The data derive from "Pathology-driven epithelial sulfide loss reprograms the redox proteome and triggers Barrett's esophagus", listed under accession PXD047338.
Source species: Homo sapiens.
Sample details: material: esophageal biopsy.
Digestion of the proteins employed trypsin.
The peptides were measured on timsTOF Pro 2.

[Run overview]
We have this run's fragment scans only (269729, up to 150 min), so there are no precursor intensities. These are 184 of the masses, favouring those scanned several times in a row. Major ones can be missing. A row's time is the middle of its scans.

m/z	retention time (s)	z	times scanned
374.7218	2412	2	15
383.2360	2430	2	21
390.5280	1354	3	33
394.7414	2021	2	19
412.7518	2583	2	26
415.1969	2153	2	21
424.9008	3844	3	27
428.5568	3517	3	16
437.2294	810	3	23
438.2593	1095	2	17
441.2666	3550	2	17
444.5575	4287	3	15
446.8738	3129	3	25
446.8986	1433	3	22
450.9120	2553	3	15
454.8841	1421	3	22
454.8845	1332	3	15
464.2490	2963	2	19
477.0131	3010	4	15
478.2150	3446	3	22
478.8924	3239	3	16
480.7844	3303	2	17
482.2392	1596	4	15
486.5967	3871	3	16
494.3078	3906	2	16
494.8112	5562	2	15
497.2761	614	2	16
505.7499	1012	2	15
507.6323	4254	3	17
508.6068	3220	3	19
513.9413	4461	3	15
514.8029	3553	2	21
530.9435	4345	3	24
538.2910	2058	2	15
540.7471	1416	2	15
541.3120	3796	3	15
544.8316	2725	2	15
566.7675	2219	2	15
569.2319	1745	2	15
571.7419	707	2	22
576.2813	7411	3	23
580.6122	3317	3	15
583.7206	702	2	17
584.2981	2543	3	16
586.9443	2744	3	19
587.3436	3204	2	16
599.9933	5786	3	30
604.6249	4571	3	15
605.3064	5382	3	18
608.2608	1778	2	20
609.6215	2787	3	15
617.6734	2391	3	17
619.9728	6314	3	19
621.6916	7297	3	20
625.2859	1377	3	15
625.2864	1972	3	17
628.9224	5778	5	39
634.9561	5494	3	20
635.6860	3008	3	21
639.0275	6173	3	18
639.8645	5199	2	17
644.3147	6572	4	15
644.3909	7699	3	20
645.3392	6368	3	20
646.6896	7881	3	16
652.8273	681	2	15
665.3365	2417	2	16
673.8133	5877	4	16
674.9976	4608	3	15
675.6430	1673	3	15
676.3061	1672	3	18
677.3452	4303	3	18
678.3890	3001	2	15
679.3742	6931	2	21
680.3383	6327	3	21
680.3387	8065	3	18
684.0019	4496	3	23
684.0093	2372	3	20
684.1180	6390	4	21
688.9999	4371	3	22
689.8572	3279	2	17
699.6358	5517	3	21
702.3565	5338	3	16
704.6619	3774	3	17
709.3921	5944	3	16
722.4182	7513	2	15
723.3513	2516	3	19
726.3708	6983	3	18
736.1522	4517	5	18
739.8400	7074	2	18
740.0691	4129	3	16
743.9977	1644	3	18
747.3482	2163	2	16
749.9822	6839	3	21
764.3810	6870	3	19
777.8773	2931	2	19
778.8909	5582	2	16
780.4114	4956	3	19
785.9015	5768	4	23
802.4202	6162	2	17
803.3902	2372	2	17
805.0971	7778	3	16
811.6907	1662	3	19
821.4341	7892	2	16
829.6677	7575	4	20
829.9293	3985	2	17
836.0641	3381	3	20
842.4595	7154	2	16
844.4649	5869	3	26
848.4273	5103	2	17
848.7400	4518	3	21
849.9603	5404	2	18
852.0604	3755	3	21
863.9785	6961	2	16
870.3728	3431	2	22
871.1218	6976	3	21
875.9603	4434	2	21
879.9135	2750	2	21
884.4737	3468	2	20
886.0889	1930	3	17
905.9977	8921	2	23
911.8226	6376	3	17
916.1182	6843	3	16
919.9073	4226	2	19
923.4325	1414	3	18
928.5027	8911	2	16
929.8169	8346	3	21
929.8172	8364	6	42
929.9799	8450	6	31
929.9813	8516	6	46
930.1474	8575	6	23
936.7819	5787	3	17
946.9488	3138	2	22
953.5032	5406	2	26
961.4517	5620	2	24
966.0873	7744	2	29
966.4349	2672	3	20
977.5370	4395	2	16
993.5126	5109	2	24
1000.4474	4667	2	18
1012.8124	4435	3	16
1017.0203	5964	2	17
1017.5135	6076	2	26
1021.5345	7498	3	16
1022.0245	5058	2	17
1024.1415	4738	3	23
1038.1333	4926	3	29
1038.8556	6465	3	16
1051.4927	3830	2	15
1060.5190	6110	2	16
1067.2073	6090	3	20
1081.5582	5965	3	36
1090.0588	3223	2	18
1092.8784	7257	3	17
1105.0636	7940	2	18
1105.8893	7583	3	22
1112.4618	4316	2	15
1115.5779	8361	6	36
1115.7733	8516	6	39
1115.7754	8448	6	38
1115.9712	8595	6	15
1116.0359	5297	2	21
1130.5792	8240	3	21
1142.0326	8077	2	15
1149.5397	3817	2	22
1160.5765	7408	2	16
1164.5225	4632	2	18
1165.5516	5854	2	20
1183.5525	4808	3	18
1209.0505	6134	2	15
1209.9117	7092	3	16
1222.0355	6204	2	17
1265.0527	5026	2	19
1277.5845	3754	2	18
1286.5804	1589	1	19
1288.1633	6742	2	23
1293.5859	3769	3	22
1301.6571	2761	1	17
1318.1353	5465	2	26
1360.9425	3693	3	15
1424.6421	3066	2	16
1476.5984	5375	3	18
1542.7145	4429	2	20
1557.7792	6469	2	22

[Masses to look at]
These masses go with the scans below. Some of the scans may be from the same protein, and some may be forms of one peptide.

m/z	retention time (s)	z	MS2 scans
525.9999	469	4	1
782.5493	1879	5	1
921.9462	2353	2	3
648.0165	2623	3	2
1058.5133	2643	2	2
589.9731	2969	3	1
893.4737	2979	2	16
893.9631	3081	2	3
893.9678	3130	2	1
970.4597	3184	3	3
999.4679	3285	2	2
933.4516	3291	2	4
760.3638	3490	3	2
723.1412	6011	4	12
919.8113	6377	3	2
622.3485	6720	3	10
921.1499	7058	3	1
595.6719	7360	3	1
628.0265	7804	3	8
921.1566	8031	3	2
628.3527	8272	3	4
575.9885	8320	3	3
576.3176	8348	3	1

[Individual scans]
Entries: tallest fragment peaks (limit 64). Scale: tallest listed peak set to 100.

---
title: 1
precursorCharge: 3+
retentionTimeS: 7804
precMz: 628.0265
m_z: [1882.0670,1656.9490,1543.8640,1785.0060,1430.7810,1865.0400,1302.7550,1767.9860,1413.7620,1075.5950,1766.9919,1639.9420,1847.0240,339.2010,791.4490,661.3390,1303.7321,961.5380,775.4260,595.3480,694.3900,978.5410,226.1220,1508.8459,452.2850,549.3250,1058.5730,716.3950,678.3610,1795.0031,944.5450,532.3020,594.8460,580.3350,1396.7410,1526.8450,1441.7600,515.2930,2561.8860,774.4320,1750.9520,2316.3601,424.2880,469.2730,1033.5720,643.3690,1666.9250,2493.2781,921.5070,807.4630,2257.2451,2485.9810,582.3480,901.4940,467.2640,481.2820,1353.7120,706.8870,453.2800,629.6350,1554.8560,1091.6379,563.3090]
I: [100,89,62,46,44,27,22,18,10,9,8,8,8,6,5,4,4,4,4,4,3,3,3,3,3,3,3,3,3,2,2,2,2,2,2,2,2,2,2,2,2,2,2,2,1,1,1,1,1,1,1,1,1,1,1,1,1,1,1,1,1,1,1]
Fragment matches: 549.3250 (y4), 678.3610 (y5 +E), 791.4490 (y6 +I), 481.2820 (y8^2 +GI), 1075.5950 (y9 +N), 594.8460 (y10^2 +I), 1430.7810 (y12 +QN), 1543.8640 (y13 +L), 515.2930 (y13^3), 1656.9490 (y14 +L), 1785.0060 (y15 +Q), 226.1220 (b2 +PQ), 339.2010 (b3 +L), 452.2850 (b4 +L), 580.3350 (b5 +Q), 694.3900 (b6 +N), 807.4630 (b7 +I), 921.5070 (b8 +N), 978.5410 (b9 +G), 532.3020 (y4-NH3), 661.3390 (y5-NH3), 774.4320 (y6-NH3), 1058.5730 (y9-NH3), 1413.7620 (y12-NH3), 706.8870 (y12-H2O^2), 1526.8450 (y13-NH3), 1639.9420 (y14-NH3), 1766.9919 (y15-H2O), 1767.9860 (y15-NH3), 563.3090 (b5-NH3), 424.2880 (a4), 1882.0670 (precursor), 469.2730 (internal-LLQN)
Likeliest peptide: PQLLQNINGIIEAFRR
Chance of being right: 99%

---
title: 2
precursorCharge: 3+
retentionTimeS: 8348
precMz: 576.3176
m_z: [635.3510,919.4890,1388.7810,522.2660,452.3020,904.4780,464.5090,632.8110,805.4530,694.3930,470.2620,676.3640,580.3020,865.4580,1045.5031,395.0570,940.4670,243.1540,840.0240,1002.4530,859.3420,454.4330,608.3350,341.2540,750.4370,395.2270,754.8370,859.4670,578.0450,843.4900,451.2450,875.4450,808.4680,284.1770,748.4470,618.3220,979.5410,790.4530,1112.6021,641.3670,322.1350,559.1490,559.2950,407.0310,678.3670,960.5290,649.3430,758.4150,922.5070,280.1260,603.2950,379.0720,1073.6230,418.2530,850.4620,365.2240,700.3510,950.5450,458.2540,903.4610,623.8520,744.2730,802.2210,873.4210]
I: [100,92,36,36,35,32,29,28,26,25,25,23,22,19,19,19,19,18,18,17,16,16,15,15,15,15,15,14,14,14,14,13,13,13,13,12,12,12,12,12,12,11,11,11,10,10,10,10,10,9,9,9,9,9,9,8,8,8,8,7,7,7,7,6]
Fragment matches: 522.2660 (y4), 635.3510 (y5 +I), 748.4470 (y6 +I), 805.4530 (y7 +G), 1388.7810 (y12), 694.3930 (b6), 922.5070 (b8 +IN[Deamidated]), 979.5410 (b9 +G), 618.3220 (y5-NH3), 903.4610 (y8-NH3), 790.4530 (b7-NH3), 904.4780 (b8-H2O)
Likeliest peptide: PQLLQNIN[Deamidated]GIIEAFR
Chance of being right: 65%
Other candidates: PQLLQN[Deamidated]INGIIEAFR (5%); PQ[Deamidated]LLQNINGIIEAFR (5%)
The doubt is over which residue is modified.

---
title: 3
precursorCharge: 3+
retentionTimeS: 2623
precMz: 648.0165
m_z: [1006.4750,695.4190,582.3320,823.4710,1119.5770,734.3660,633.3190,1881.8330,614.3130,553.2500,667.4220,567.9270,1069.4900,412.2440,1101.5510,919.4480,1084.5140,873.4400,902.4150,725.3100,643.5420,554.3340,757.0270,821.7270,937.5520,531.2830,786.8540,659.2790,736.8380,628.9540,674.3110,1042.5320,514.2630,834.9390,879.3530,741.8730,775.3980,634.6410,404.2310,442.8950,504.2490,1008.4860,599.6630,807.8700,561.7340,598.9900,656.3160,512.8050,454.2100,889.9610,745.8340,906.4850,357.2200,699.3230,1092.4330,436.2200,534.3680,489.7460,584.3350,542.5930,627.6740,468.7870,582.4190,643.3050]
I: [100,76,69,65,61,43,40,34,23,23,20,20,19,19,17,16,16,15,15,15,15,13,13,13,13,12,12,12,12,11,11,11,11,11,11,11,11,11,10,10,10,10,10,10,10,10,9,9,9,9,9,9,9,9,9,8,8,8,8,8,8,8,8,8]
Fragment matches: 633.3190 (y5), 734.3660 (y6 +T), 919.4480 (y8 +GQ), 1006.4750 (y9 +S), 1119.5770 (y10 +L), 357.2200 (b3 +RIS), 582.3320 (b5 +PQ), 695.4190 (b6 +I), 823.4710 (b7 +Q), 412.2440 (b7^2), 468.7870 (b8^2 +L), 902.4150 (y8-NH3), 1101.5510 (y10-H2O), 775.3980 (b14-NH3^2), 889.9610 (b16-NH3^2), 667.4220 (a6)
Likeliest peptide: RISPQIQLSGQTEQTQK
Chance of being right: 99%

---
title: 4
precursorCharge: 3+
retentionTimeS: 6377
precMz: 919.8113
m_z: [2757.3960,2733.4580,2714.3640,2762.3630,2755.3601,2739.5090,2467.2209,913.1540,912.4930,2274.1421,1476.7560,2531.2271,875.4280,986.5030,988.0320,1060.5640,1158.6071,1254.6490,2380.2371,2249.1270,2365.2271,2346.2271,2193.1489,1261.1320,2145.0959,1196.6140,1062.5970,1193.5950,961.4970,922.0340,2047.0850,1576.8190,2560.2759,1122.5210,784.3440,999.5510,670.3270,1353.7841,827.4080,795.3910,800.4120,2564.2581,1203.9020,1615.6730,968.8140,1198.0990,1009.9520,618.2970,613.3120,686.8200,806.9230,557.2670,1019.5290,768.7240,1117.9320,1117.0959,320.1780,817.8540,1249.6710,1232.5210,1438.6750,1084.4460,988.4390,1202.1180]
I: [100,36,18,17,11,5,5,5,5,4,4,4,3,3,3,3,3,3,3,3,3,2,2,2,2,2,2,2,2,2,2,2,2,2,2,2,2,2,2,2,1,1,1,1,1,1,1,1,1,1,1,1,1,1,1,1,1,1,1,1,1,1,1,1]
Fragment matches: 999.5510 (y9), 686.8200 (y12^2 +PHD[Cation:Al]), 800.4120 (y14^2 +VK), 2145.0959 (y19), 2274.1421 (y20 +E), 2531.2271 (y22 +EQ), 613.3120 (b5), 1158.6071 (b10), 2757.3960 (precursor)
Likeliest peptide: LLEQEFADVIVKPHDPATVDEVLR and an aluminium ion in place of three protons (+23.958 Da), position not fixed by the fragments
Chance of being right: 40%

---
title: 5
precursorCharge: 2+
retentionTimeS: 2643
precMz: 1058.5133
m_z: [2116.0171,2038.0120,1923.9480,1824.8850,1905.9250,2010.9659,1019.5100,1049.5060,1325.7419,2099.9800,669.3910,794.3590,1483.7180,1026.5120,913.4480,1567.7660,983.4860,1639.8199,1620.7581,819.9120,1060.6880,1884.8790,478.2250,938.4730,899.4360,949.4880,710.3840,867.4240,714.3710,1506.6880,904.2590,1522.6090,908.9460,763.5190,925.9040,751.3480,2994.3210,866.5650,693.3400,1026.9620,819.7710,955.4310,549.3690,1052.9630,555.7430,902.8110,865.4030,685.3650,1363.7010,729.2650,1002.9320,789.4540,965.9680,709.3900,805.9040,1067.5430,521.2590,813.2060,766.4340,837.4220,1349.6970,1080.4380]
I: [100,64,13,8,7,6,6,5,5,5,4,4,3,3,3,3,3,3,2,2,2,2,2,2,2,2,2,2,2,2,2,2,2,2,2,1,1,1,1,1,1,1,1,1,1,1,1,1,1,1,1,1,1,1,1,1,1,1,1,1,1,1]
Fragment matches: 478.2250 (y4), 794.3590 (y8), 865.4030 (y9 +A), 908.9460 (y18^2), 965.9680 (y19^2 +N), 837.4220 (b8), 938.4730 (b9 +T), 1567.7660 (b16), 819.9120 (b17^2 +A), 1824.8850 (b18 +W), 1923.9480 (b19 +V), 2010.9659 (b20 +S), 1620.7581 (b17-H2O), 1905.9250 (b19-H2O), 1049.5060 (precursor-H2O^2), 2116.0171 (precursor)
Likeliest peptide: GQNRPGVQTQGQATGSAWVSS
Chance of being right: 99%

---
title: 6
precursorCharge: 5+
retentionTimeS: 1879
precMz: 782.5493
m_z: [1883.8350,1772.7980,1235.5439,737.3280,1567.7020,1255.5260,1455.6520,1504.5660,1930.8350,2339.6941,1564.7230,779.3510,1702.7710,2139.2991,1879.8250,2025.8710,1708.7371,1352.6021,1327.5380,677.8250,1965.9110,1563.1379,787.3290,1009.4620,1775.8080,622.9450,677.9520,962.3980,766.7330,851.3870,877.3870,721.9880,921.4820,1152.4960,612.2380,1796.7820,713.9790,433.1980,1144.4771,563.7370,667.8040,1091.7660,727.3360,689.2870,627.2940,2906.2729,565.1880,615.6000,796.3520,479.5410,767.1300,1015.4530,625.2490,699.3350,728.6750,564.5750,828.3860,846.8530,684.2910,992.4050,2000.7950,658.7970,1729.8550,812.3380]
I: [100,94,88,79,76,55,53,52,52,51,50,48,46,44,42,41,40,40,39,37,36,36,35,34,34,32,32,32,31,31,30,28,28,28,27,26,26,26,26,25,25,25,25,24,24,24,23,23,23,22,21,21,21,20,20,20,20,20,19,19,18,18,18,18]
Fragment matches: none
Likeliest peptide: no reliable match

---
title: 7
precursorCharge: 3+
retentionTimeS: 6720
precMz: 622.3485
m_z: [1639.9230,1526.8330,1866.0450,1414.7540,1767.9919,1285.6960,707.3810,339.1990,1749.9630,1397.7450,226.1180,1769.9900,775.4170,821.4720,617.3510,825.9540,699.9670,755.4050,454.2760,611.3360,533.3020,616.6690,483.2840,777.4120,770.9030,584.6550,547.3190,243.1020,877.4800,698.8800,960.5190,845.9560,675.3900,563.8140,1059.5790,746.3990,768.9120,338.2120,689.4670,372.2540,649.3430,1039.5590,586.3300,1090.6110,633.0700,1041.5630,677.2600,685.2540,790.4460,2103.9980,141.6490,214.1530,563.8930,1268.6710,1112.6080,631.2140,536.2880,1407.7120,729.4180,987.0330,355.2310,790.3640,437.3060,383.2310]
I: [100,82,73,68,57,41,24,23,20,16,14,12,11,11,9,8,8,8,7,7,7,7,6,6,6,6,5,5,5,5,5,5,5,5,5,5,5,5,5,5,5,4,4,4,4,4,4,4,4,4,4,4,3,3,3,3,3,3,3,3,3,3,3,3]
Fragment matches: 586.3300 (y10^2), 1285.6960 (y11 +N), 707.3810 (y12^2 +Q), 1526.8330 (y13 +L), 1639.9230 (y14 +L), 1767.9919 (y15 +Q), 226.1180 (b2 +PQ), 339.1990 (b3 +L), 845.9560 (b15^2), 1268.6710 (y11-NH3), 755.4050 (y13-NH3^2), 1749.9630 (y15-H2O), 790.4460 (b7-NH3), 616.6690 (precursor-NH3^3), 355.2310 (internal-QLL)
Likeliest peptide: PQLLQNIN[Ammonia-loss]GIIEAFRR
Chance of being right: 30%

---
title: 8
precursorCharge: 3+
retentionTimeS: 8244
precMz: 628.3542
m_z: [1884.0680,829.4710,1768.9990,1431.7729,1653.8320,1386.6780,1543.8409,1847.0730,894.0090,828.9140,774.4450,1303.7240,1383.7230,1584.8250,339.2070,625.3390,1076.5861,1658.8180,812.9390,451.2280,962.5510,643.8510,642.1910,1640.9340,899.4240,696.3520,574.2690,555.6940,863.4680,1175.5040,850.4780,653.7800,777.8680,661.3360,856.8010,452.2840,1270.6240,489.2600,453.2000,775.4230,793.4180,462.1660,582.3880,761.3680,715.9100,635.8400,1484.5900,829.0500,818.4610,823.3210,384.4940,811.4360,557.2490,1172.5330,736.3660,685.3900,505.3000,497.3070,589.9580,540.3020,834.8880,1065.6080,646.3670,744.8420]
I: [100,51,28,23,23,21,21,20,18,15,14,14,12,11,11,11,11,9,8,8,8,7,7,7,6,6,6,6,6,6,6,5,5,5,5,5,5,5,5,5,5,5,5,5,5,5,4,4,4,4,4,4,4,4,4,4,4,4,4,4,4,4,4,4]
Fragment matches: none
Likeliest peptide: none found

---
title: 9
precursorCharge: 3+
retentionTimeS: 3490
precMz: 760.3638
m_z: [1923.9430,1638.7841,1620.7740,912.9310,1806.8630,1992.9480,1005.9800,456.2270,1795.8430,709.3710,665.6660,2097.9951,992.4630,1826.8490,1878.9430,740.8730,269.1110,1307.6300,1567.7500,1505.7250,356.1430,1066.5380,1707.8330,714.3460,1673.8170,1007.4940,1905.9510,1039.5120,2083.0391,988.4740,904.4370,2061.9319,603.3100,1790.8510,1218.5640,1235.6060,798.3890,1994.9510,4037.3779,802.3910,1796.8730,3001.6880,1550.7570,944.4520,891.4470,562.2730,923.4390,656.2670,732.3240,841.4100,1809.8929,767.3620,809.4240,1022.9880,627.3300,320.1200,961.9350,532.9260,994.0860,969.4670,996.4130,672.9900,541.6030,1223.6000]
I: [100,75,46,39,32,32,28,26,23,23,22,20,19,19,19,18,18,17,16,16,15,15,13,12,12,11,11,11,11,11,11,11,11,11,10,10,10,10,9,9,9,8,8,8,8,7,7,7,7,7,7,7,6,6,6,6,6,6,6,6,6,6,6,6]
Fragment matches: 269.1110 (y2 +SY), 356.1430 (y3 +S), 456.2270 (b4), 709.3710 (b7 +PGV), 1066.5380 (b10 +QTQ), 562.2730 (b11^2 +G), 740.8730 (b15^2), 1567.7500 (b16 +S), 1638.7841 (b17 +A), 912.9310 (b18^2 +W), 1923.9430 (b19 +V), 1005.9800 (b20^2 +S), 2097.9951 (b21 +S), 1620.7740 (b17-H2O), 1806.8630 (b18-H2O), 904.4370 (b18-NH3^2), 1905.9510 (b19-H2O), 1992.9480 (b20-H2O)
Likeliest peptide: GQNRPGVQTQGQATGSAWVSSY
Chance of being right: 99%

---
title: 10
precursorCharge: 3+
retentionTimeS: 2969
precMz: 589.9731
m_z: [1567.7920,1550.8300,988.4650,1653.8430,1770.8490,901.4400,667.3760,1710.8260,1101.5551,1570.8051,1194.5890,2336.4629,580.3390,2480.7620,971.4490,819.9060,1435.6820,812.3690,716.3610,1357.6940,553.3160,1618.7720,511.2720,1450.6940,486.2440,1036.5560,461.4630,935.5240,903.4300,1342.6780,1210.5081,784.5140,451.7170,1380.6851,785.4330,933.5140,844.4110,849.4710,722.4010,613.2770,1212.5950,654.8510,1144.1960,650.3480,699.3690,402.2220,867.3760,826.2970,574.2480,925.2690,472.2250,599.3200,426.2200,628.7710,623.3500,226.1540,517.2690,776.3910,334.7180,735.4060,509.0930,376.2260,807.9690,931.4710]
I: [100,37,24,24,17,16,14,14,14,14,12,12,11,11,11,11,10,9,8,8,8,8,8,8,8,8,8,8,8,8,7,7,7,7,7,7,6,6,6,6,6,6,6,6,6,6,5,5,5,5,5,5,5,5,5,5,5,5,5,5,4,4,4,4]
Fragment matches: 376.2260 (y3 +TQK), 716.3610 (y6 +T[Dehydrated]EQ), 844.4110 (y7 +Q), 901.4400 (y8 +G), 988.4650 (y9 +S), 1101.5551 (y10 +L), 1342.6780 (y12 +IQ), 1567.7920 (y14 +PQ), 667.3760 (b6), 971.4490 (y9-NH3), 1212.5950 (y11-NH3), 650.3480 (b6-NH3), 849.4710 (b8-H2O)
Likeliest peptide: ISPQIQLSGQT[Dehydrated]EQTQK
Chance of being right: 45%
Other candidates: ISPQIQLSGQTE[Dehydrated]QTQK (30%); ISPQIQLSGQTEQT[Dehydrated]QK (15%)
The doubt is over which residue is modified.

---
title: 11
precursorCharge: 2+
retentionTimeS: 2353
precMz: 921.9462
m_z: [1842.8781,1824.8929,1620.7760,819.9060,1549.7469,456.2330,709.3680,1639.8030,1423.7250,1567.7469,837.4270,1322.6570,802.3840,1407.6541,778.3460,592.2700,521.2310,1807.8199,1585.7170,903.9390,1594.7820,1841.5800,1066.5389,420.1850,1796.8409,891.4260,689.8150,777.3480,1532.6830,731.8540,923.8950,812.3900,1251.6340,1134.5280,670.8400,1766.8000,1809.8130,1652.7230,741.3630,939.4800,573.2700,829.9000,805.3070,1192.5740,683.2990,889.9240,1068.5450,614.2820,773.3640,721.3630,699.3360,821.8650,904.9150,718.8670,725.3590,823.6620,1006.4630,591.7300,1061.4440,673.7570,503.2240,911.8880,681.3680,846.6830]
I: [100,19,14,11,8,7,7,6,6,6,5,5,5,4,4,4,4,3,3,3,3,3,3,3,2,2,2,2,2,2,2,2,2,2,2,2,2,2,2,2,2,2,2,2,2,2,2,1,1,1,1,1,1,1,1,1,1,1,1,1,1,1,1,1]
Compared with scan 5, the neutral mass is about 273.13 Da lighter. Shared peaks include that scan's b8, b16 and b17^2. Moved by the same mass: scan 5's y8 to 521.2310 (y5 here), y9 to 592.2700 (y6 here).
Fragment matches: 420.1850 (y4), 521.2310 (y5 +T), 592.2700 (y6 +A), 777.3480 (y8 +GQ), 1006.4630 (y10 +TQ), 1134.5280 (y11 +Q), 456.2330 (b4), 709.3680 (b7 +PGV), 837.4270 (b8 +Q), 1066.5389 (b10 +TQ), 1251.6340 (b12 +GQ), 1322.6570 (b13 +A), 1423.7250 (b14 +T), 1567.7469 (b16 +GS), 819.9060 (b17^2 +A), 503.2240 (y5-H2O), 1639.8030 (y16-H2O), 731.8540 (b15-H2O^2), 1549.7469 (b16-H2O), 1620.7760 (b17-H2O), 1842.8781 (precursor)
Likeliest peptide: GQNRPGVQTQGQATGSAW
Chance of being right: 99%

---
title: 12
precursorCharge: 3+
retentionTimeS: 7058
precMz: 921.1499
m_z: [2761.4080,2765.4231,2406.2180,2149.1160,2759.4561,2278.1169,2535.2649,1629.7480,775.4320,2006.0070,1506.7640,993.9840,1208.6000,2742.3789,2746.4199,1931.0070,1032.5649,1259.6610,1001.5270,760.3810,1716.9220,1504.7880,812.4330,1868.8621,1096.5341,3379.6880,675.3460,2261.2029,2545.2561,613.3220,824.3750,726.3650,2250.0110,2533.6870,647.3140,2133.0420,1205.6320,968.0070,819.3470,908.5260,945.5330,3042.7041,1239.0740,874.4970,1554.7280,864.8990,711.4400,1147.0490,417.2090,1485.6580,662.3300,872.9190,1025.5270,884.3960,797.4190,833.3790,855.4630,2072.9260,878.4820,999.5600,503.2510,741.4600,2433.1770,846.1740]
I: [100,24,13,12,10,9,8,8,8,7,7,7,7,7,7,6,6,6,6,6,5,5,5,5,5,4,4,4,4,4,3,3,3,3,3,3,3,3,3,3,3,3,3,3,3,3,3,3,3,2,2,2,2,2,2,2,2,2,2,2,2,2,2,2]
Fragment matches: 999.5600 (y9), 1504.7880 (y13), 1716.9220 (y15 +IV), 1001.5270 (y18^2 +ADV), 2149.1160 (y19 +F), 2406.2180 (y21 +QE), 2535.2649 (y22 +E), 613.3220 (b5), 760.3810 (b6 +F), 1931.0070 (b17)
Likeliest peptide: LLEQEFADVIVK[Formyl]PHDPATVDEVLR
Chance of being right: 35%

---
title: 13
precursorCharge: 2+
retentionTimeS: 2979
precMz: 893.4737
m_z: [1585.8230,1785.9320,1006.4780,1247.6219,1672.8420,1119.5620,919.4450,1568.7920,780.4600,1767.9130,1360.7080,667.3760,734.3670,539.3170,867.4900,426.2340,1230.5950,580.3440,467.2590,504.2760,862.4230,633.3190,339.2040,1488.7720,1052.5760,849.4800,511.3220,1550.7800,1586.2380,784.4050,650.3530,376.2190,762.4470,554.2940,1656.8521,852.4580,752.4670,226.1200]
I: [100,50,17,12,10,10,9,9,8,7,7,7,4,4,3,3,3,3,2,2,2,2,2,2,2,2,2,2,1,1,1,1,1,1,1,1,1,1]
Relative to scan 3, this peptide measures about 156.09 Da lighter. Recurring here: scan 3's y5, y6, y8, y9 and y10. Shifted by that mass: that scan's b5 to 426.2340 (b4 here), b6 to 539.3170 (b5 here), b7 to 667.3760 (b6 here).
Fragment matches: 376.2190 (y3 +TQK), 504.2760 (y4 +Q), 633.3190 (y5 +E), 734.3670 (y6 +T), 862.4230 (y7 +Q), 919.4450 (y8 +G), 1006.4780 (y9 +S), 1119.5620 (y10 +L), 1247.6219 (y11 +Q), 1360.7080 (y12 +I), 1488.7720 (y13 +Q), 1585.8230 (y14 +P), 1672.8420 (y15 +S), 426.2340 (b4), 539.3170 (b5 +I), 667.3760 (b6 +Q), 780.4600 (b7 +L), 867.4900 (b8 +S), 1052.5760 (b10 +GQ), 1230.5950 (y11-NH3), 1568.7920 (y14-NH3), 784.4050 (y14-H2O^2), 650.3530 (b6-NH3), 762.4470 (b7-H2O), 849.4800 (b8-H2O), 511.3220 (a5), 752.4670 (a7), 1785.9320 (precursor), 226.1200 (internal-PQ), 339.2040 (internal-PQI), 467.2590 (internal-PQIQ), 580.3440 (internal-PQIQL)
Likeliest peptide: ISPQIQLSGQTEQTQK
Chance of being right: 99%

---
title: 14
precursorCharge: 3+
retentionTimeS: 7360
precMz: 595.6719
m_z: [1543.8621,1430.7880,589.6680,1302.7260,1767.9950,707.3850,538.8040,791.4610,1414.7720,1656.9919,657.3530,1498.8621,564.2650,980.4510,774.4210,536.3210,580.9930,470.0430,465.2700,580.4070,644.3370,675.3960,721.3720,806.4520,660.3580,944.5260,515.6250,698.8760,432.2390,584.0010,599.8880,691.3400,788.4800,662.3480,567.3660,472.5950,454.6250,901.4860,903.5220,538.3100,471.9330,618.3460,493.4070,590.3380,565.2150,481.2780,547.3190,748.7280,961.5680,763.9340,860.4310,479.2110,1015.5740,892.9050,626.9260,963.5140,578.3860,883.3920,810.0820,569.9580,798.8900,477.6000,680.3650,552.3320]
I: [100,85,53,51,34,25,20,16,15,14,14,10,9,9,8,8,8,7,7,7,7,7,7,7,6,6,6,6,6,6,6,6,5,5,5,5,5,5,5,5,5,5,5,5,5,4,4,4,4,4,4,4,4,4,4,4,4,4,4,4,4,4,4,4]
Compared with scan 1, the neutral mass is about 97.06 Da lighter. Recurring here: scan 1's y6, y8^2, y12 and y13.
Fragment matches: 791.4610 (y6), 961.5680 (y8 +GI), 481.2780 (y8^2), 538.3100 (y9^2 +N), 1302.7260 (y11 +NI), 1430.7880 (y12 +Q), 477.6000 (y12^3), 1543.8621 (y13 +L), 660.3580 (y5-H2O), 774.4210 (y6-NH3), 944.5260 (y8-NH3), 707.3850 (y12-NH3^2), 763.9340 (y13-NH3^2), 806.4520 (b7-H2O), 589.6680 (precursor-H2O^3)
Likeliest peptide: QLLQNINGIIEAFRR
Chance of being right: 60%

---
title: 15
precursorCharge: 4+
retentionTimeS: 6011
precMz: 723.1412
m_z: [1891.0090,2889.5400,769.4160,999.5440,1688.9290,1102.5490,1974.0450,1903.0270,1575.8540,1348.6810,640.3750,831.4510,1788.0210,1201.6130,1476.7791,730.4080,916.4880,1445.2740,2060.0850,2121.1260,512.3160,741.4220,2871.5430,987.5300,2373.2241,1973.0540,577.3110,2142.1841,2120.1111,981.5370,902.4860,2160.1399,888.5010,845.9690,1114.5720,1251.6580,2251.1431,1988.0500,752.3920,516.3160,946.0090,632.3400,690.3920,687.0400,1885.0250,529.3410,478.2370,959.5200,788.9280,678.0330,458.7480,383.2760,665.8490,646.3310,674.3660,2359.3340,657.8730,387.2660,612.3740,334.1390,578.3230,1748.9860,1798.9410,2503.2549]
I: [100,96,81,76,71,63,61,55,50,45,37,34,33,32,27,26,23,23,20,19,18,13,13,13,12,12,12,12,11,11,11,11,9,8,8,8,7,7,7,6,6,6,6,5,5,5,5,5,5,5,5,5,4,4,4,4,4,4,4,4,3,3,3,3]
Fragment matches: 387.2660 (y3 +VLR), 516.3160 (y4 +E), 730.4080 (y6 +VD), 831.4510 (y7 +T), 902.4860 (y8 +A), 999.5440 (y9 +P), 1114.5720 (y10 +D), 1348.6810 (y12 +PH), 1476.7791 (y13 +K), 1575.8540 (y14 +V), 1688.9290 (y15 +I), 1788.0210 (y16 +V), 1903.0270 (y17 +D), 1974.0450 (y18 +A), 2121.1260 (y19 +F), 383.2760 (b3 +RLL), 512.3160 (b4 +E), 640.3750 (b5 +Q), 769.4160 (b6 +E), 916.4880 (b7 +F), 458.7480 (b7^2), 987.5300 (b8 +A), 1102.5490 (b9 +D), 1201.6130 (b10 +V), 888.5010 (b15^2), 1891.0090 (b16 +D), 946.0090 (b16^2), 1988.0500 (b17 +P), 687.0400 (b18^3 +A), 2160.1399 (b19 +T), 2503.2549 (b22 +VDE), 981.5370 (y9-H2O), 665.8490 (y12-H2O^2), 1885.0250 (y17-H2O), 752.3920 (b6-NH3), 741.4220 (a6), 1445.2740 (precursor^2), 2889.5400 (precursor), 334.1390 (internal-FAD), 478.2370 (internal-KPHD)
Likeliest peptide: RLLEQEFADVIVKPHDPATVDEVLR
Chance of being right: 99%

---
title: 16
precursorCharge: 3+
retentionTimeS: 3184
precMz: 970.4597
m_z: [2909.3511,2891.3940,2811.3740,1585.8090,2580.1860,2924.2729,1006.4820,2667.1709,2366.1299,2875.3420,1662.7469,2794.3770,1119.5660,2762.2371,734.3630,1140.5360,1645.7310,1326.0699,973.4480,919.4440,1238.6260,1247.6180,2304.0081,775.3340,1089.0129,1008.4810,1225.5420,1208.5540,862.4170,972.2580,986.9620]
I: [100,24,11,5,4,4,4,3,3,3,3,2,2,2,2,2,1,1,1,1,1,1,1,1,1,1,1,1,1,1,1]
Against scan 3, the neutral mass is about 967.33 Da heavier. Recurring here: scan 3's y6, y8, y9 and y10. Shifted by that mass: that scan's b6 to 1662.7469 (b14 here).
Fragment matches: 734.3630 (y6), 862.4170 (y7 +Q), 919.4440 (y8 +G), 1006.4820 (y9 +S), 1119.5660 (y10 +L), 1247.6180 (y11 +Q), 1585.8090 (y14 +PQI), 2366.1299 (y20), 775.3340 (b13^2), 1662.7469 (b14 +I), 1140.5360 (b10-NH3), 1645.7310 (b14-NH3), 986.9620 (b17-H2O^2), 2909.3511 (precursor)
Likeliest peptide: QAESQSQERIS[Phospho]PQIQLSGQTEQTQK
Chance of being right: 70%
Other candidates: QAESQS[Phospho]QERISPQIQLSGQTEQTQK (10%); QAES[Phospho]QSQERISPQIQLSGQTEQTQK (5%)
The doubt is over which residue is modified.

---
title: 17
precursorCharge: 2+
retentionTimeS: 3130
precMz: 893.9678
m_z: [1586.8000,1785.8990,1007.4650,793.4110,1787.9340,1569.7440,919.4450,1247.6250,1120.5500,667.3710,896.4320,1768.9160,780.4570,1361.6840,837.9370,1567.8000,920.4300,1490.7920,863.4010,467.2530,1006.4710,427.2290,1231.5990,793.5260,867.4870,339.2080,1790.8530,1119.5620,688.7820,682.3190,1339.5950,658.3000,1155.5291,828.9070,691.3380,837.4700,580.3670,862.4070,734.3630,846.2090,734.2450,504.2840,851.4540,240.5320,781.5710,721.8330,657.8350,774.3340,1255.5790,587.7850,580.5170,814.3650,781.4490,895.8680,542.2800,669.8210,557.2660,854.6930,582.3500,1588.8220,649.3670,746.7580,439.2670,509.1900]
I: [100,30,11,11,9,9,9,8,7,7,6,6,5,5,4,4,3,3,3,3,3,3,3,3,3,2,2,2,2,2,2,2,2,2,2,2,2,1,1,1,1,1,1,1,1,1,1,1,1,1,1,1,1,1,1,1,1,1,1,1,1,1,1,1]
Fragment matches: 504.2840 (y4), 734.3630 (y6 +TE), 919.4450 (y8 +GQ), 1006.4710 (y9 +S), 1119.5620 (y10 +L), 1247.6250 (y11 +Q), 793.4110 (y14^2 +PQI), 667.3710 (b6), 780.4570 (b7 +L), 867.4870 (b8 +S), 1567.8000 (y14-H2O), 649.3670 (b6-H2O)
Likeliest peptide: ISPQIQLSGQTEQTQK as its M+1 isotope
Chance of being right: 90%

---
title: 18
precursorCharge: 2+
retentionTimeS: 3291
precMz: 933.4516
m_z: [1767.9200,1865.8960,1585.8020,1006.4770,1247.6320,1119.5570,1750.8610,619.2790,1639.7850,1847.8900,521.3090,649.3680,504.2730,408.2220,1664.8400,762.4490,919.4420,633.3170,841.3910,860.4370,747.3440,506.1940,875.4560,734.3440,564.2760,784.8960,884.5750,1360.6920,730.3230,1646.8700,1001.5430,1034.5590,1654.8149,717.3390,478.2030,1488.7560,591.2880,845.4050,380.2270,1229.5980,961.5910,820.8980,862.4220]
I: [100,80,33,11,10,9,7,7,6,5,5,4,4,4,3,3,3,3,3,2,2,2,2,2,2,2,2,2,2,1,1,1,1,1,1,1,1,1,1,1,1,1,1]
Against scan 13, the neutral mass is about 79.96 Da heavier. Shared peaks include scan 13's y7, y8, y9, y10, y11, y12, y13 and y14. Moved by the same mass: that scan's b4 to 506.1940, b5 to 619.2790, b6 to 747.3440.
Fragment matches: 504.2730 (y4), 633.3170 (y5 +E), 862.4220 (y7 +QT), 919.4420 (y8 +G), 1006.4770 (y9 +S), 1119.5570 (y10 +L), 1247.6320 (y11 +Q), 1360.6920 (y12 +I), 1488.7560 (y13 +Q), 1585.8020 (y14 +P), 506.1940 (b4), 619.2790 (b5 +I), 747.3440 (b6 +Q), 860.4370 (b7 +L), 717.3390 (y6-NH3), 845.4050 (y7-NH3), 1229.5980 (y11-H2O), 784.8960 (y14-NH3^2), 1654.8149 (y15-H3PO4), 408.2220 (b4-H3PO4), 521.3090 (b5-H3PO4), 649.3680 (b6-H3PO4), 730.3230 (b6-NH3), 762.4490 (b7-H3PO4), 1034.5590 (b10-H3PO4), 478.2030 (a4), 591.2880 (a5), 1865.8960 (precursor)
Likeliest peptide: IS[Phospho]PQIQLSGQTEQTQK
Chance of being right: 95%

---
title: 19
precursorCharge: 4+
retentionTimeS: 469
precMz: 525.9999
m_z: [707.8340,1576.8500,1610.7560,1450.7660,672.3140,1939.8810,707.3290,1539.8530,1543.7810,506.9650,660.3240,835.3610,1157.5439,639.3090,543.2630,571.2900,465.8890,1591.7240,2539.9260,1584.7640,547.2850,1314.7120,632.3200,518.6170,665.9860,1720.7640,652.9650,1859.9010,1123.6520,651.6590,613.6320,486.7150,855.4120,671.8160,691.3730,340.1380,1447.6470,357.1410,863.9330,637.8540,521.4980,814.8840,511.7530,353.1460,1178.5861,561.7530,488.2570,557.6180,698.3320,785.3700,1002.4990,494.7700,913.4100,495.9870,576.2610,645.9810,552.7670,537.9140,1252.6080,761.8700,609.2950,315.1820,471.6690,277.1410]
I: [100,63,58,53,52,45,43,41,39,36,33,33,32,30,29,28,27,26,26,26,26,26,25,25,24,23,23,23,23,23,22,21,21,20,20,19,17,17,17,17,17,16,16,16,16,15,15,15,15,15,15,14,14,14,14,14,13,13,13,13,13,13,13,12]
Fragment matches: 543.2630 (y5), 672.3140 (y6 +E), 835.3610 (y7 +Y), 486.7150 (y8^2 +H), 671.8160 (y12^2), 707.3290 (y13^2 +A), 863.9330 (y16^2 +VGR[Deamidated]), 698.3320 (y13-H2O^2), 1610.7560 (y15-NH3), 855.4120 (y16-NH3^2), 1939.8810 (y18-NH3), 357.1410 (b4-H2O), 521.4980 (precursor-H2O^4)
Likeliest peptide: SGTEVGR[Deamidated]AGKGQHYEGSSHR
Chance of being right: 70%
Other candidates: SGTEVGRAGKGQ[Deamidated]HYEGSSHR (10%); SGTEVGRAGKGQHYEGSSHR as its M+1 isotope (5%)

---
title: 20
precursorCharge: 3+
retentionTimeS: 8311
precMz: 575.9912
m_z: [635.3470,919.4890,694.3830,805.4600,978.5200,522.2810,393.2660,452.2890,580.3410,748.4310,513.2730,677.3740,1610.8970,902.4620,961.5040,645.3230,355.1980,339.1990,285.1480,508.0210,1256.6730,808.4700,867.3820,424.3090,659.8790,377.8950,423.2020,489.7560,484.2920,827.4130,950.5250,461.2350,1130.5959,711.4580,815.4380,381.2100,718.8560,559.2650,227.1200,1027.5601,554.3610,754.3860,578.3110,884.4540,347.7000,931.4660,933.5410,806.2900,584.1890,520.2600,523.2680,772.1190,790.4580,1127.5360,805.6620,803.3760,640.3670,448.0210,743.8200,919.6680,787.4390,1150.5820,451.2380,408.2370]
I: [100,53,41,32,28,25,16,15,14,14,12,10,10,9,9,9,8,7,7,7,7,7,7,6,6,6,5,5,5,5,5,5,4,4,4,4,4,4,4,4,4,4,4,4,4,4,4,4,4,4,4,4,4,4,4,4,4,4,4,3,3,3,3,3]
Against scan 1, the neutral mass is about 156.11 Da lighter. Recurring here: that scan's b3, b4, b5, b6 and b9. Moved by the same mass: scan 1's y6 to 635.3470 (y5 here), y9 to 919.4890 (y8 here).
Fragment matches: 635.3470 (y5), 748.4310 (y6 +I), 805.4600 (y7 +G), 919.4890 (y8 +N), 339.1990 (b3 +PQL), 452.2890 (b4 +L), 580.3410 (b5 +Q), 694.3830 (b6 +N), 978.5200 (b9 +ING), 787.4390 (y7-H2O), 902.4620 (y8-NH3), 451.2380 (y8-H2O^2), 1256.6730 (y11-H2O), 1610.8970 (y14-H2O), 961.5040 (b9-NH3), 461.2350 (internal-IEAF)
Likeliest peptide: PQLLQNINGIIEAFR
Chance of being right: 99%

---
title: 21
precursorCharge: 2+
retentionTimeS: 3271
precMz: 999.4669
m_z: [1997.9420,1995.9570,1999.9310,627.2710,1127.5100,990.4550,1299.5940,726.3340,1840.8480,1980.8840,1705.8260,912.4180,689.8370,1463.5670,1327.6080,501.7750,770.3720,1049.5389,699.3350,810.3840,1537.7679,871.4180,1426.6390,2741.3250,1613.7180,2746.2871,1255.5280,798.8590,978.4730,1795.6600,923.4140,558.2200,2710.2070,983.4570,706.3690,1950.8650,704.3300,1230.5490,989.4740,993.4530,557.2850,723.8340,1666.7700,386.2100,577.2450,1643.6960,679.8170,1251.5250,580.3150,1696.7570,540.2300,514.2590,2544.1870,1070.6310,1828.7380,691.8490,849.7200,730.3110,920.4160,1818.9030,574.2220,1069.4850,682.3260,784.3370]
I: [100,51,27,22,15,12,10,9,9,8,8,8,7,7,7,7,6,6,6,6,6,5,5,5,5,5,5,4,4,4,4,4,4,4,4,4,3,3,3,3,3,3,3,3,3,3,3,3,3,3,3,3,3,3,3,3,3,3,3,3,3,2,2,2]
Fragment matches: 627.2710 (y5), 726.3340 (y6 +V), 912.4180 (y7 +W), 983.4570 (y8 +A), 1127.5100 (y10 +GS), 1299.5940 (y12 +AT), 514.2590 (b5), 699.3350 (b7 +GQ), 770.3720 (b8 +A), 871.4180 (b9 +T), 1696.7570 (y16-NH3), 1069.4850 (b12-NH3), 990.4550 (precursor-H2O^2)
Likeliest peptide: GVQTQGQATGSAWVSSYDR
Chance of being right: 99%

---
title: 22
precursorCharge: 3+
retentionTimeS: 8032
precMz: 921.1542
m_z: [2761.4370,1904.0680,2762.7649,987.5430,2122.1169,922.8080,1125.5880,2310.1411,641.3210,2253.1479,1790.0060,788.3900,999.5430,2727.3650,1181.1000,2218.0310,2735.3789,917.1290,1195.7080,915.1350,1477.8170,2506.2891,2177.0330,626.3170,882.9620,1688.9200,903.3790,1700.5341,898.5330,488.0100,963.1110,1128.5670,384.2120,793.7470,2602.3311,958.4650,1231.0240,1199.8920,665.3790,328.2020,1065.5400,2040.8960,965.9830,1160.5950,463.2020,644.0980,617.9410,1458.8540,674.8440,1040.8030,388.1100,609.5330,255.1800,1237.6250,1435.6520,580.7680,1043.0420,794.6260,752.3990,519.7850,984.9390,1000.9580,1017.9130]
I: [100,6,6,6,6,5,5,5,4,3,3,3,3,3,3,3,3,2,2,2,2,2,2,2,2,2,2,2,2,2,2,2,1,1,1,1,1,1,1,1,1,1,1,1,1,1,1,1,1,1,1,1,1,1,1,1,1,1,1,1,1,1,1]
Fragment matches: 999.5430 (y9), 626.3170 (y11^2 +HD), 674.8440 (y12^2 +P), 1688.9200 (y15 +IVK), 987.5430 (y18^2 +ADV), 1125.5880 (y20^2 +EF), 384.2120 (b3 +[Formyl]-LLE), 641.3210 (b5 +QE), 788.3900 (b6 +F), 965.9830 (b17^2), 1237.6250 (b22^2), 1181.1000 (y21-NH3^2), 2602.3311 (y23-H2O), 915.1350 (precursor-H2O^3), 2761.4370 (precursor)
Likeliest peptide: [Formyl]-LLEQEFADVIVKPHDPATVDEVLR
Chance of being right: 35%

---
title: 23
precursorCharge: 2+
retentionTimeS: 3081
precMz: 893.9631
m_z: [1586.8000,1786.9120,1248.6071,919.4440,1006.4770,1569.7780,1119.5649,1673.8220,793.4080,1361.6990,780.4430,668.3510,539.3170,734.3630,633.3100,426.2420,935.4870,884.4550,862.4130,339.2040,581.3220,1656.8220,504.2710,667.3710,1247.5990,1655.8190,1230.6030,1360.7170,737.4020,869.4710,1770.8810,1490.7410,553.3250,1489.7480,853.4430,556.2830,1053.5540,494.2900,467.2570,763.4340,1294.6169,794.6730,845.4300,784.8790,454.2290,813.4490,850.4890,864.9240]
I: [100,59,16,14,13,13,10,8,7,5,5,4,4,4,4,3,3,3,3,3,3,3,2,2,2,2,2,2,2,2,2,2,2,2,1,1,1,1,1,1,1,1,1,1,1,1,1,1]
Against scan 13, the neutral mass is about 0.98 Da heavier. Recurring here: scan 13's b5, y4, y5, y6, y7, y8, y9 and y10. Moved by the same mass: that scan's b6 to 668.3510, b10 to 1053.5540, y11 to 1248.6071, y12 to 1361.6990, y13 to 1489.7480.
Fragment matches: 504.2710 (y4), 633.3100 (y5 +E), 734.3630 (y6 +T), 862.4130 (y7 +Q), 919.4440 (y8 +G), 1006.4770 (y9 +S), 1119.5649 (y10 +L), 1248.6071 (y11 +Q[Deamidated]), 1361.6990 (y12 +I), 1489.7480 (y13 +Q), 1586.8000 (y14 +P), 1673.8220 (y15 +S), 426.2420 (b4), 539.3170 (b5 +I), 668.3510 (b6 +Q[Deamidated]), 1053.5540 (b10), 1230.6030 (y11-H2O), 1569.7780 (y14-NH3), 1655.8190 (y15-H2O), 1656.8220 (y15-NH3), 763.4340 (b7-H2O), 1786.9120 (precursor), 339.2040 (internal-PQI), 1490.7410 (y13 13C)
Likeliest peptide: ISPQIQ[Deamidated]LSGQTEQTQK
Chance of being right: 99%

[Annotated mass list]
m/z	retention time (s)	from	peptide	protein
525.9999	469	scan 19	SGTEVGR[Deamidated]AGKGQHYEGSSHR (modification uncertain)	CRNN
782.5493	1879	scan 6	unassigned	-
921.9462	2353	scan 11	GQNRPGVQTQGQATGSAW	CRNN
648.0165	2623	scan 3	RISPQIQLSGQTEQTQK	CRNN
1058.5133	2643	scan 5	GQNRPGVQTQGQATGSAWVSS	CRNN
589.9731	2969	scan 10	ISPQIQLSGQT[Dehydrated]EQTQK (site uncertain)	CRNN
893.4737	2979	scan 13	ISPQIQLSGQTEQTQK	CRNN
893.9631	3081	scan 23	ISPQIQ[Deamidated]LSGQTEQTQK	CRNN
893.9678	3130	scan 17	ISPQIQLSGQTEQTQK as its M+1 isotope	CRNN
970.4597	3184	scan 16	QAESQSQERIS[Phospho]PQIQLSGQTEQTQK (site uncertain)	CRNN
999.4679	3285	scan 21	GVQTQGQATGSAWVSSYDR	CRNN
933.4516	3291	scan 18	IS[Phospho]PQIQLSGQTEQTQK	CRNN
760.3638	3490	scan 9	GQNRPGVQTQGQATGSAWVSSY	CRNN
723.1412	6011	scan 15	RLLEQEFADVIVKPHDPATVDEVLR	CRNN
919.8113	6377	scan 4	LLEQEFADVIVKPHDPATVDEVLR, carrying an aluminium ion in place of three protons (+23.958 Da) at an undetermined site (only a guess)	CRNN, if the peptide is right
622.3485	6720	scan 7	PQLLQNIN[Ammonia-loss]GIIEAFRR (only a guess)	CRNN, if the peptide is right
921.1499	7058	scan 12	LLEQEFADVIVK[Formyl]PHDPATVDEVLR (only a guess)	CRNN, if the peptide is right
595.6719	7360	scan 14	QLLQNINGIIEAFRR (uncertain)	CRNN, if the peptide is right
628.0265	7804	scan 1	PQLLQNINGIIEAFRR	CRNN
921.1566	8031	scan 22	[Formyl]-LLEQEFADVIVKPHDPATVDEVLR (only a guess)	CRNN, if the peptide is right
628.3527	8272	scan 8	unassigned	-
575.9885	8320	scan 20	PQLLQNINGIIEAFR	CRNN
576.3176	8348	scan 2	PQLLQNIN[Deamidated]GIIEAFR (uncertain)	CRNN, if the peptide is right

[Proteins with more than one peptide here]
- Scans 1, 3, 5, 9, 10, 11, 13, 15, 16, 17, 18, 19, 20, 21 and 23: 11 peptides of Cornulin (CRNN, Q9UBG3). These scans cover residues 2-17, 35-59, 119-138 and 146-194 of its 495 residues. Scans 2, 4, 7, 12, 14 and 22 may belong here too.